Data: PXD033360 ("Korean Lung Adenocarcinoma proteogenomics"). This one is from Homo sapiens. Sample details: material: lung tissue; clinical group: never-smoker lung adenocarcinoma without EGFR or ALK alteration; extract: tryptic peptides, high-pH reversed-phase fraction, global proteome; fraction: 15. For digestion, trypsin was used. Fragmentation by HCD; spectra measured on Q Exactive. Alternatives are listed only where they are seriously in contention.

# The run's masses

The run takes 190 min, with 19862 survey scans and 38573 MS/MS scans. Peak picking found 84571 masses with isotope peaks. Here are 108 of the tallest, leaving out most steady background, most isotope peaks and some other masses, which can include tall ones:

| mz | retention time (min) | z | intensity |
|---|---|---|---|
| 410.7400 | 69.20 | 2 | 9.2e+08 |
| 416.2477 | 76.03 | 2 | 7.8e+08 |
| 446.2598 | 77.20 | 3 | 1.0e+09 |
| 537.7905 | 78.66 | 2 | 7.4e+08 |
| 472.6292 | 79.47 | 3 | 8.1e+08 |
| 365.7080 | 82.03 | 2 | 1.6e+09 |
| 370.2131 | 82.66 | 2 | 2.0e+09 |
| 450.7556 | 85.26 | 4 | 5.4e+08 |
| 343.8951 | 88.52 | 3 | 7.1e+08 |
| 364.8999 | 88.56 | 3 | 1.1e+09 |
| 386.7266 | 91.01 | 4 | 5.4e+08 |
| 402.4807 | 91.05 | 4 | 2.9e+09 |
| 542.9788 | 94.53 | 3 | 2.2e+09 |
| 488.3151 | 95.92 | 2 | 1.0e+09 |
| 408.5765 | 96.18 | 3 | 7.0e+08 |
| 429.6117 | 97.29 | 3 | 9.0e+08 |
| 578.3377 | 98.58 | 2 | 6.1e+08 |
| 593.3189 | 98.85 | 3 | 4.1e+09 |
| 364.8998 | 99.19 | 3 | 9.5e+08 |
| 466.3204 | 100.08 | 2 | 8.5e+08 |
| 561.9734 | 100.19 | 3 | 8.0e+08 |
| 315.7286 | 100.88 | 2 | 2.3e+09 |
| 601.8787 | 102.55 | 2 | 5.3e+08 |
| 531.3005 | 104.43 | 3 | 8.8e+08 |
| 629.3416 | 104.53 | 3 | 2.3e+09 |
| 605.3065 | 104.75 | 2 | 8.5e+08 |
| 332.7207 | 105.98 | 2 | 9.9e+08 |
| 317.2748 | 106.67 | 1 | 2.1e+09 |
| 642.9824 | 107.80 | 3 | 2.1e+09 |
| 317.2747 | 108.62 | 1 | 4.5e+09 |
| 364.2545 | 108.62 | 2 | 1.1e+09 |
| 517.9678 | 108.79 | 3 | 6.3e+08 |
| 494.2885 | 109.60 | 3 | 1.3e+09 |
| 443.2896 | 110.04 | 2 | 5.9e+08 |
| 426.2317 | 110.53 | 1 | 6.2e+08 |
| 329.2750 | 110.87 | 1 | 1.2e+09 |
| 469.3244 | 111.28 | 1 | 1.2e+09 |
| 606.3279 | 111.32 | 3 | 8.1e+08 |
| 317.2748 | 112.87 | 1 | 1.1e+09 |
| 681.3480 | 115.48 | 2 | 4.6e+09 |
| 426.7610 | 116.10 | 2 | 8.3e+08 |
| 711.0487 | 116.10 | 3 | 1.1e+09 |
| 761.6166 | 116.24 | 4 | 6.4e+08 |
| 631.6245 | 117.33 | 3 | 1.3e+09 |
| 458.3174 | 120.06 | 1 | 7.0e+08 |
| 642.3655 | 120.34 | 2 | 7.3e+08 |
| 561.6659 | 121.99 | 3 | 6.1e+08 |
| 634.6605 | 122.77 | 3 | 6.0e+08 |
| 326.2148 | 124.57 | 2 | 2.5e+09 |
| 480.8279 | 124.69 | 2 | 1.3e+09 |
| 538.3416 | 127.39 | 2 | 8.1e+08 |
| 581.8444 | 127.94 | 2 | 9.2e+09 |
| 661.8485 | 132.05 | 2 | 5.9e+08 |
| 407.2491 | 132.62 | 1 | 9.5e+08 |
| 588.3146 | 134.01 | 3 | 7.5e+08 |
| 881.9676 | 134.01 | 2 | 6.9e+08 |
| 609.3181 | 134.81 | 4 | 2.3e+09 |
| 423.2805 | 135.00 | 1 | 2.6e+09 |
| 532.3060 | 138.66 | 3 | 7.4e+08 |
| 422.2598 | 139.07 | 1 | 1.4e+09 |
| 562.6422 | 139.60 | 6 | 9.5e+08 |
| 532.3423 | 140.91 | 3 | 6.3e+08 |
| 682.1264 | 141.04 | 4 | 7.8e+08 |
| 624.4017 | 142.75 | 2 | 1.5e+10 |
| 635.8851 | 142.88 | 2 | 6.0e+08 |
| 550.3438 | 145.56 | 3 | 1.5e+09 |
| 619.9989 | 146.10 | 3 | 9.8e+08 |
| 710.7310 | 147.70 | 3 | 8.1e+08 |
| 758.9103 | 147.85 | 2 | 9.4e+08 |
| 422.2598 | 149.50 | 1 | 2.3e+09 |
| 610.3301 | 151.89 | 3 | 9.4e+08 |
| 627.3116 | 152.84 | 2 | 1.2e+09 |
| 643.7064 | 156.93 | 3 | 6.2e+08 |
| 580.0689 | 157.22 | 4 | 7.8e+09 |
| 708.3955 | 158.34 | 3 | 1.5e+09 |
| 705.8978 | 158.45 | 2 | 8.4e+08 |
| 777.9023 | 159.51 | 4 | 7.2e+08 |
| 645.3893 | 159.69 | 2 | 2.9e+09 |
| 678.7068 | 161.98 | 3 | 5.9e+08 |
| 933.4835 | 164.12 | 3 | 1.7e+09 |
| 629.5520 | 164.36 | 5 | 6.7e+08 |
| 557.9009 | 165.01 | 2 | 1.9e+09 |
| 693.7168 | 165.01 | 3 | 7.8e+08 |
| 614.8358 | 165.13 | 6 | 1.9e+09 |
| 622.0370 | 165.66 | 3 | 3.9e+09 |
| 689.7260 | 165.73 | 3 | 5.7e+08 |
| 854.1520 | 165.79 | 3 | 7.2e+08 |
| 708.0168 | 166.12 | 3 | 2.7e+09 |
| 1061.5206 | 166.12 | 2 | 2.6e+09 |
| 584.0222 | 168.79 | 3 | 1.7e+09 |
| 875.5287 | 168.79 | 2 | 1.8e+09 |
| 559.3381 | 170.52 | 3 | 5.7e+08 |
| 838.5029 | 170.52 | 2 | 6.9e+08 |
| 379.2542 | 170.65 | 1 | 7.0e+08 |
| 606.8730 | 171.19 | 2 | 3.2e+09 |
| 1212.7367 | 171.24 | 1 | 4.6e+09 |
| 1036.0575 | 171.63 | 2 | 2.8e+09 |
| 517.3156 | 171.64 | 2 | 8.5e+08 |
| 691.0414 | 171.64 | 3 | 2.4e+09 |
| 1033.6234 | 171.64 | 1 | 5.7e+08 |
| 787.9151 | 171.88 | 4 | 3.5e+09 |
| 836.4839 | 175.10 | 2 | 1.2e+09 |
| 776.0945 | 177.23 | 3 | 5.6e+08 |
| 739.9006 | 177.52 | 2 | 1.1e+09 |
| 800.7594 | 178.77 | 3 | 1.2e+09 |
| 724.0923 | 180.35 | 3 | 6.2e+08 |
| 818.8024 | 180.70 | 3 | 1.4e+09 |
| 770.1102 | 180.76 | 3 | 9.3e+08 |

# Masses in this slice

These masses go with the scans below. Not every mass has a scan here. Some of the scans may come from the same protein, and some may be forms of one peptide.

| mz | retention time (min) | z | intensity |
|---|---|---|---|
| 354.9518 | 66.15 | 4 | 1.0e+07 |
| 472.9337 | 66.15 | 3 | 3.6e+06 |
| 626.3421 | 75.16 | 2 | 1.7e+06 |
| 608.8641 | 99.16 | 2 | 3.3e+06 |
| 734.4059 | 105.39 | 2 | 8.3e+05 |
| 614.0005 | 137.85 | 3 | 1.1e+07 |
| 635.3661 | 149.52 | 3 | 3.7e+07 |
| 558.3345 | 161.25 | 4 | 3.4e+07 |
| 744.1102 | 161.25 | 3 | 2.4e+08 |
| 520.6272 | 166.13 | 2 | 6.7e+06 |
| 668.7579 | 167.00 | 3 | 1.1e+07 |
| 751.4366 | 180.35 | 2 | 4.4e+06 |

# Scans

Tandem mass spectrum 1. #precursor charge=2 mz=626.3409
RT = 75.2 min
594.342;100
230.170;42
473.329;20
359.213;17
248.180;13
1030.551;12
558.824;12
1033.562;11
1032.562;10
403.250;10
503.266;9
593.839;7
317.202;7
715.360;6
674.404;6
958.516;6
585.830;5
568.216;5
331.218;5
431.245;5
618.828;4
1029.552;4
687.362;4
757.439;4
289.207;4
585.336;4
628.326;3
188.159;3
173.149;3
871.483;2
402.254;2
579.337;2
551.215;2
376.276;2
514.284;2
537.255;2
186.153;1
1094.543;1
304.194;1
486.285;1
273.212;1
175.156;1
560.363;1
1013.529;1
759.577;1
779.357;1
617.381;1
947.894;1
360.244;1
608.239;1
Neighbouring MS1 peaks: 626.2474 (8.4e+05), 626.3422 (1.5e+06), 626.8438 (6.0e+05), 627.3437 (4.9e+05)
Fragment annotation: 376.276 (y1+ +K[TMT6plex]), 473.329 (y2+ +P), 560.363 (y3+ +S), 617.381 (y4+ +G), 674.404 (y5+ +G), 317.202 (b1+ +[TMT6plex]-S), 431.245 (b2+ +N), 779.357 (b6+), 757.439 (y6-CH4SO+), 871.483 (y7-CH4SO+), 514.284 (b3-CH4SO+), 628.326 (b5-CH4SO+), 715.360 (b6-CH4SO+), 289.207 (a1+), 403.250 (a2+), 594.342 (precursor-CH4SO++), 230.170 (intact tag)
Possible sequences:
- [TMT6plex]-SNM[Oxidation]GGSPK[TMT6plex] - confident, 99%
Protein: Complement C2 (C2, P06681)

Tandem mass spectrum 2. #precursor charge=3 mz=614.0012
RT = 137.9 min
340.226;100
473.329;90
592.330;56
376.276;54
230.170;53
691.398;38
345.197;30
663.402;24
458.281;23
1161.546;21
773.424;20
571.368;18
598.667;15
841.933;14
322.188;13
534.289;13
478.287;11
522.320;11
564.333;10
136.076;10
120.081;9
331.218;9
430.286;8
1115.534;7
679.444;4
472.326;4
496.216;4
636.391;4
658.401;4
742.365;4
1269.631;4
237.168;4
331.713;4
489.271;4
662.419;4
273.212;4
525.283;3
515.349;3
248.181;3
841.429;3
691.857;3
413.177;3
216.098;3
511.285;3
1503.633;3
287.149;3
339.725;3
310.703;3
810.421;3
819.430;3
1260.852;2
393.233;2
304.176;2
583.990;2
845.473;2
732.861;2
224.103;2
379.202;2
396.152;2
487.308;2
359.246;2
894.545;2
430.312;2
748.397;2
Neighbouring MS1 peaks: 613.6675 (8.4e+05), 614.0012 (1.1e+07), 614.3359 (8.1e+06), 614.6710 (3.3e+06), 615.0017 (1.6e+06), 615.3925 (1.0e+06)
Fragment annotation: 376.276 (y1+ +K[TMT6plex]), 679.444 (y3+ +FR), 340.226 (y3++), 534.289 (y7++), 1269.631 (y9+ +SD), 691.857 (y10++ +I), 748.397 (y11++ +I), 345.197 (b1+ +[TMT6plex]-D), 458.281 (b2+ +I), 571.368 (b3+ +I), 658.401 (b4+ +S), 773.424 (b5+ +D), 1161.546 (b9+), 732.861 (b11++ +FR), 359.246 (y1-NH3+), 515.349 (y2-NH3+), 662.419 (y3-NH3+), 331.713 (y3-NH3++), 525.283 (y7-H2O++), 430.286 (a2+), 304.176 (int(FR)), 120.081 (imm F), 230.170 (intact tag)
Possible sequences:
- [TMT6plex]-DIISDTS[Formyl]GDFRK[TMT6plex] - tentative, 45%
- [TMT6plex]-DIISDT[Formyl]SGDFRK[TMT6plex] - tentative, 40%
The fragments leave the site open.
Protein: Annexin A2 (ANXA2, P07355) (or a close relative)

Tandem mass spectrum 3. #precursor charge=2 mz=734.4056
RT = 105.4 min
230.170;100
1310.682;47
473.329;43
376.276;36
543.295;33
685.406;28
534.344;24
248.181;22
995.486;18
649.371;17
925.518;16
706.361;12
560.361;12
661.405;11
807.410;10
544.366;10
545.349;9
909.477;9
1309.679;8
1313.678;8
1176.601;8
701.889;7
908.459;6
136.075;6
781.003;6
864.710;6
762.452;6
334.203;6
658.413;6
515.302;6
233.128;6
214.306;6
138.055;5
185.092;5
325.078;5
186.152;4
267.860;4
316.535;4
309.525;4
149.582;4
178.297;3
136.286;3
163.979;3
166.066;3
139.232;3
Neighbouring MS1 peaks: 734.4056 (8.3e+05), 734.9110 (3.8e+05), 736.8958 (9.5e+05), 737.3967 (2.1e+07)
Fragment annotation: 376.276 (y1+ +K[TMT6plex]), 473.329 (y2+ +P), 560.361 (y3+ +S), 661.405 (y4+ +T), 762.452 (y5+ +T), 925.518 (y6+ +Y), 543.295 (b3+ +[TMT6plex]-PSE), 706.361 (b4+ +Y), 807.410 (b5+ +T), 908.459 (b6+ +T), 995.486 (b7+ +S), 515.302 (a3+), 136.075 (imm Y), 230.170 (intact tag)
Possible sequences:
- [TMT6plex]-PSEYTTSPK[TMT6plex] - confident, 99%
Protein: Choline transporter-like protein 1 (SLC44A1, Q8WWI5)

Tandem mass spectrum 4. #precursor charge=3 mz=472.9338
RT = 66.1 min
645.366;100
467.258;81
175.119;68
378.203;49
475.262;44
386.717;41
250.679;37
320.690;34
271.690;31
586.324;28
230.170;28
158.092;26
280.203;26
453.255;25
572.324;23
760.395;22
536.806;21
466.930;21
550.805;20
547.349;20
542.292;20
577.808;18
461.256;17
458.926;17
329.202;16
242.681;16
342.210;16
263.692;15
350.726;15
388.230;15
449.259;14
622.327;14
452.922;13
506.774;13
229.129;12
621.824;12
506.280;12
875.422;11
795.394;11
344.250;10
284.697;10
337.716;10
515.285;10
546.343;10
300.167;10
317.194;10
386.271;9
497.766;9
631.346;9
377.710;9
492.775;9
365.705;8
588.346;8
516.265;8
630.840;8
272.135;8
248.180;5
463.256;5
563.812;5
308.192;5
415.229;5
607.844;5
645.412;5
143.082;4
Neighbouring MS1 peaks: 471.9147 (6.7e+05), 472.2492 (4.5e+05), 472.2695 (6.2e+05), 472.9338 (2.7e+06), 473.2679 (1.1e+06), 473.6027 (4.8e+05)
Fragment annotation: 175.119 (y1+ +R), 317.194 (y3+ +AA), 388.230 (y4+ +A), 475.262 (y5+ +S), 588.346 (y6+ +L), 645.366 (y7+ +G), 760.395 (y8+ +D), 875.422 (y9+ +D), 516.265 (y10++ +R), 386.271 (b1+ +[TMT6plex]-R), 271.690 (b2++ +R), 329.202 (b3++ +D), 386.717 (b4++ +D), 415.229 (b5++ +G), 515.285 (b7++ +LS), 550.805 (b8++ +A), 586.324 (b9++ +A), 158.092 (y1-NH3+), 229.129 (y2-NH3+), 300.167 (y3-NH3+), 320.690 (b3-NH3++), 377.710 (b4-H2O++), 378.203 (b4-NH3++), 463.256 (b6-NH3++), 506.280 (b7-H2O++), 506.774 (b7-NH3++), 542.292 (b8-NH3++), 577.808 (b9-NH3++), 466.930 (precursor-H2O+++), 467.258 (precursor-NH3+++), 143.082 (int(AA)), 272.135 (int(RD)), 230.170 (intact tag)
Possible sequences:
- [TMT6plex]-RRDDGLSAAAR - confident, 99%
Protein: Small EDRK-rich factor 2 (SERF2, P84101)

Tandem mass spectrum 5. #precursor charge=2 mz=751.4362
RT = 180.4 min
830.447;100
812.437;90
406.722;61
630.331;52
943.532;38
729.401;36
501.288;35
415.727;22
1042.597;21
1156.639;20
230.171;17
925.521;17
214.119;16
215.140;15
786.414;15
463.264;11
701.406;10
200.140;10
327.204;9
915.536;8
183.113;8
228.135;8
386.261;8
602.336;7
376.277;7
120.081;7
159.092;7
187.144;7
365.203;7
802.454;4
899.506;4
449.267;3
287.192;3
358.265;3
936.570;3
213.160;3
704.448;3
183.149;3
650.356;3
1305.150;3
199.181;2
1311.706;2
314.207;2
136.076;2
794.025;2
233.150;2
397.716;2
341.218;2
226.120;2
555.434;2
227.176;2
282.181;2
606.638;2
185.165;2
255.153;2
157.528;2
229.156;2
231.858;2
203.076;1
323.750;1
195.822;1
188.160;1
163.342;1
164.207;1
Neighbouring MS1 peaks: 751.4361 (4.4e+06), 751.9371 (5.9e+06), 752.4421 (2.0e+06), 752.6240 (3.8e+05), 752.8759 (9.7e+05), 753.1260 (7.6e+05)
Fragment annotation: 233.150 (y2+ +LT), 287.192 (b1+ +[TMT6plex]-G), 386.261 (b2+ +V), 501.288 (b3+ +D), 630.331 (b4+ +E), 729.401 (b5+ +V), 830.447 (b6+ +T), 943.532 (b7+ +I), 1042.597 (b8+ +V), 1156.639 (b9+ +N), 215.140 (y2-H2O+), 812.437 (b6-H2O+), 925.521 (b7-H2O+), 358.265 (a2+), 602.336 (a4+), 701.406 (a5+), 802.454 (a6+), 915.536 (a7+), 185.165 (int(IV-CO)), 199.181 (int(IL-CO)), 200.140 (int(NI-CO)), 213.160 (int(IV)), 214.119 (int(VN)), 227.176 (int(IL)), 228.135 (int(NI)), 314.207 (int(VTI)), 327.204 (int(IVN)), 341.218 (int(NIL)), 230.171 (intact tag)
Possible sequences:
- [TMT6plex]-GVDEVTIVNILT - confident, 99%
Protein: Annexin A2 (ANXA2, P07355)

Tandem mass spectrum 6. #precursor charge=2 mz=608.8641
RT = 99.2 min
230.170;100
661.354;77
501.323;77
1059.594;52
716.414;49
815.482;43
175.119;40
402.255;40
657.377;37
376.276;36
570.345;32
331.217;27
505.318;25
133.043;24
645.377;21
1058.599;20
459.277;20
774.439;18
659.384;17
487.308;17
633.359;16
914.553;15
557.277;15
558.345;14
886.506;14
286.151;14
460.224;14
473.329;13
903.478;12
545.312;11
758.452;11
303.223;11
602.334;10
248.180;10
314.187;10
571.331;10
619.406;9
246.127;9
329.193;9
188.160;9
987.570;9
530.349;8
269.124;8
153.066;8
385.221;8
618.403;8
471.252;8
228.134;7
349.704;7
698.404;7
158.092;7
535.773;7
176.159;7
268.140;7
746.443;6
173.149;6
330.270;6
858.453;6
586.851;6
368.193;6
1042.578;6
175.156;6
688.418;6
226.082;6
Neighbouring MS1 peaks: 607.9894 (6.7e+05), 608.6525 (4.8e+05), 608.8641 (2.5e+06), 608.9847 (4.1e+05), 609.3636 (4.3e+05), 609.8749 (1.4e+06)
Fragment annotation: 175.119 (y1+ +R), 659.384 (y6+), 758.452 (y7+ +V), 886.506 (y8+ +Q), 331.217 (b1+ +[TMT6plex]-T), 459.277 (b2+ +Q), 558.345 (b3+ +V), 645.377 (b4+ +S), 716.414 (b5+ +A), 815.482 (b6+ +V), 914.553 (b7+ +V), 158.092 (y1-NH3+), 286.151 (y2-NH3+), 385.221 (y3-NH3+), 698.404 (b5-H2O+), 303.223 (a1+), 530.349 (a3+), 688.418 (a5+), 230.170 (intact tag)
Possible sequences:
- [TMT6plex]-TQVSAVVQR - confident, 99%
Protein: Tripartite motif-containing protein 16 (TRIM16, O95361)

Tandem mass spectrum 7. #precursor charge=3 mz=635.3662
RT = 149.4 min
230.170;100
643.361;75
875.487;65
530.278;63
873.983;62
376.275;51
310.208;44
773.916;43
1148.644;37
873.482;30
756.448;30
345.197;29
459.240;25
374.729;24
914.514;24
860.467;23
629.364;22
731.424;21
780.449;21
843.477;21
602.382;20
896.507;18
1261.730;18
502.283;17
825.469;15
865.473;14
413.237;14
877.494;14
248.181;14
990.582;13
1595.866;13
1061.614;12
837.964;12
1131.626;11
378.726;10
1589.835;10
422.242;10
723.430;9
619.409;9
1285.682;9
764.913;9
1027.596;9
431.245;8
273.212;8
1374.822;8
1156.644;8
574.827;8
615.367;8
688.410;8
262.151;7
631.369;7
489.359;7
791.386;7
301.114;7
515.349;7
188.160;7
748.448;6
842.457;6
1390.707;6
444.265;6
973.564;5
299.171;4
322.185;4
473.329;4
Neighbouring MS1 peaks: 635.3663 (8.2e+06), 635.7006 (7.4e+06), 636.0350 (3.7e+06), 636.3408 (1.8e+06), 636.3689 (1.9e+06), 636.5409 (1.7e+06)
Fragment annotation: 376.275 (y1+ +K[TMT6plex]), 619.409 (y3+ +SR), 310.208 (y3++), 748.448 (y4+ +E), 374.729 (y4++), 877.494 (y5+ +E), 990.582 (y6+ +I), 1061.614 (y7+ +A), 1148.644 (y8+ +S), 574.827 (y8++), 1261.730 (y9+ +L), 631.369 (y9++), 1374.822 (y10+ +L), 723.430 (y11++ +A), 780.449 (y12++ +N), 345.197 (b1+ +[TMT6plex]-D), 459.240 (b2+ +N), 530.278 (b3+ +A), 643.361 (b4+ +L), 756.448 (b5+ +L), 843.477 (b6+ +S), 914.514 (b7+ +A), 1027.596 (b8+ +I), 1156.644 (b9+ +E), 1285.682 (b10+ +E), 764.913 (b12++ +SR), 515.349 (y2-NH3+), 602.382 (y3-NH3+), 731.424 (y4-NH3+), 860.467 (y5-NH3+), 1131.626 (y8-NH3+), 825.469 (b6-H2O+), 896.507 (b7-H2O+), 431.245 (a2+), 502.283 (a3+), 615.367 (a4+), 629.364 (precursor-H2O+++), 299.171 (int(NAL)), 230.170 (intact tag)
Possible sequences:
- [TMT6plex]-DNALLSAIEESRK[TMT6plex] - confident, 99%
Protein: Nuclear pore complex protein Nup93 (NUP93, Q8N1F7)

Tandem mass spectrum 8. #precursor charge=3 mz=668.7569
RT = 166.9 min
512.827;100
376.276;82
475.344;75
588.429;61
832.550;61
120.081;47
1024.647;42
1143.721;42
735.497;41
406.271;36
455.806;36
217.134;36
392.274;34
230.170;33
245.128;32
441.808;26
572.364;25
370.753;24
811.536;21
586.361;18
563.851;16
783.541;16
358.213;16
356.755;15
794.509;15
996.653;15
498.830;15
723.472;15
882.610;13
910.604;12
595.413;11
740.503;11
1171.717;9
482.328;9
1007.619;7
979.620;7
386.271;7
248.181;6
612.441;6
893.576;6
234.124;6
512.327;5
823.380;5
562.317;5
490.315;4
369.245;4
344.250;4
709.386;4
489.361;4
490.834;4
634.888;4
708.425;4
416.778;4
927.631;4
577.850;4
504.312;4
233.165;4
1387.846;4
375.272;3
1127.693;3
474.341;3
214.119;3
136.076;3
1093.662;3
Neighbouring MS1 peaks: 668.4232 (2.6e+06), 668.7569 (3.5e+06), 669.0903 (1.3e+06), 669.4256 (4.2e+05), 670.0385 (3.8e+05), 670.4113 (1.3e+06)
Fragment annotation: 376.276 (y1+ +K[TMT6plex]), 475.344 (y2+ +V), 588.429 (y3+ +L), 735.497 (y4+ +F), 832.550 (y5+ +P), 416.778 (y5++), 979.620 (y6+ +F), 490.315 (y6++), 1093.662 (y7+ +N), 386.271 (b1+ +[TMT6plex]-R), 612.441 (b3+ +IL), 740.503 (b4+ +Q), 370.753 (b4++), 811.536 (b5+ +A), 406.271 (b5++), 910.604 (b6+ +V), 455.806 (b6++), 1024.647 (b7+ +N), 512.827 (b7++), 1171.717 (b8+ +F), 586.361 (b8++), 634.888 (b9++ +P), 708.425 (b10++ +F), 482.328 (b2-NH3+), 595.413 (b3-NH3+), 723.472 (b4-NH3+), 794.509 (b5-NH3+), 893.576 (b6-NH3+), 1007.619 (b7-NH3+), 504.312 (b7-NH3++), 577.850 (b8-NH3++), 783.541 (a5+), 882.610 (a6+), 996.653 (a7+), 1143.721 (a8+), 214.119 (int(VN)), 217.134 (int(FP-CO)), 245.128 (int(FP)), 358.213 (int(PFL)), 120.081 (imm F), 230.170 (intact tag)
Possible sequences:
- [TMT6plex]-RILQAVNFPFLVK[TMT6plex] isolated at M+1 - confident, 99%
Protein: cAMP-dependent protein kinase catalytic subunit alpha (PRKACA, P17612)

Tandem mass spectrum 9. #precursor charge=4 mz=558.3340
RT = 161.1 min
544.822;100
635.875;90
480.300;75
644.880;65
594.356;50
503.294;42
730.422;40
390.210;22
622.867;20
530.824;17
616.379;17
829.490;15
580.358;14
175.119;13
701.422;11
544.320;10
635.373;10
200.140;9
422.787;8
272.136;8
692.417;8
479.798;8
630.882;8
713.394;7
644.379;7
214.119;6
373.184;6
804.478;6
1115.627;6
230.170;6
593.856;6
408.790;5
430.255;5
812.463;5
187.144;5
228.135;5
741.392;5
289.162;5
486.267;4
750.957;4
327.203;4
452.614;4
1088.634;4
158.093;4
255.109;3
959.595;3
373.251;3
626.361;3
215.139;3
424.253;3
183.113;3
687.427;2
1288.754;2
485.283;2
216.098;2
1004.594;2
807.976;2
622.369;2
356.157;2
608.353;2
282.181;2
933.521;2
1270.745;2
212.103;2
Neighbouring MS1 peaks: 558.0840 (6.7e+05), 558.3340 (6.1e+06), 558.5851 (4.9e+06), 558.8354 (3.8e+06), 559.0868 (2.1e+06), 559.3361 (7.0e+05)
Fragment annotation: 175.119 (y1+ +R), 289.162 (y2+ +N), 390.210 (y3+ +T), 503.294 (y4+ +L), 616.379 (y5+ +I), 730.422 (y6+ +N), 829.490 (y7+ +V), 373.251 (b3++ +[TMT6plex]-TK[TMT6plex]G), 422.787 (b4++ +V), 959.595 (b5+ +D), 480.300 (b5++), 1088.634 (b6+ +E), 544.822 (b6++), 594.356 (b7++ +V), 1288.754 (b8+ +T), 644.880 (b8++), 701.422 (b9++ +I), 750.957 (b10++ +V), 807.976 (b11++ +N), 158.093 (y1-NH3+), 272.136 (y2-NH3+), 373.184 (y3-NH3+), 485.283 (y4-H2O+), 486.267 (y4-NH3+), 713.394 (y6-NH3+), 812.463 (y7-NH3+), 1270.745 (b8-H2O+), 635.875 (b8-H2O++), 692.417 (b9-H2O++), 187.144 (int(TI-CO)), 200.140 (int(NI-CO)), 214.119 (int(VN)), 215.139 (int(TI)), 216.098 (int(TN)), 228.135 (int(NI)), 327.203 (int(IVN)), 230.170 (intact tag)
Possible sequences:
- [TMT6plex]-TK[TMT6plex]GVDEVTIVNILTNR - confident, 99%
Protein: Annexin A2 (ANXA2, P07355)

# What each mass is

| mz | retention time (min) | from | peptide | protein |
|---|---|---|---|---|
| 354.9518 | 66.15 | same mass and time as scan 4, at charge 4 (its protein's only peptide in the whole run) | [TMT6plex]-RRDDGLSAAAR | SERF2 (rests on one peptide) |
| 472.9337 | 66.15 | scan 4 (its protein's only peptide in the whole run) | [TMT6plex]-RRDDGLSAAAR | SERF2 (rests on one peptide) |
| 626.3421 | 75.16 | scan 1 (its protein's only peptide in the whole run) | [TMT6plex]-SNM[Oxidation]GGSPK[TMT6plex] | C2 (rests on one peptide) |
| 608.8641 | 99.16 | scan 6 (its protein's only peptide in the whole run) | [TMT6plex]-TQVSAVVQR | TRIM16 (rests on one peptide) |
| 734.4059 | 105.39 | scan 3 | [TMT6plex]-PSEYTTSPK[TMT6plex] | SLC44A1 |
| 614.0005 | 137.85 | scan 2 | [TMT6plex]-DIISDTS[Formyl]GDFRK[TMT6plex] (site uncertain) | ANXA2 (or a close relative) |
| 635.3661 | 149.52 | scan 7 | [TMT6plex]-DNALLSAIEESRK[TMT6plex] | NUP93 |
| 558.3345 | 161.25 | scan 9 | [TMT6plex]-TK[TMT6plex]GVDEVTIVNILTNR | ANXA2 |
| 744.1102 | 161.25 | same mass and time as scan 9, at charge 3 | [TMT6plex]-TK[TMT6plex]GVDEVTIVNILTNR | ANXA2 |
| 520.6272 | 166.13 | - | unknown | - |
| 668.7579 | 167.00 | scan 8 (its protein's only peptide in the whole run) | [TMT6plex]-RILQAVNFPFLVK[TMT6plex] isolated at M+1 | PRKACA (rests on one peptide) |
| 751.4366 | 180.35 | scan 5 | [TMT6plex]-GVDEVTIVNILT | ANXA2 |

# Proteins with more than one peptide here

- Scans 2, 5 and 9: 3 peptides of Annexin A2 (ANXA2, P07355). These scans cover residues 48-63 and 158-169 of its 339 residues. 1 of the peptides could also come from a close relative.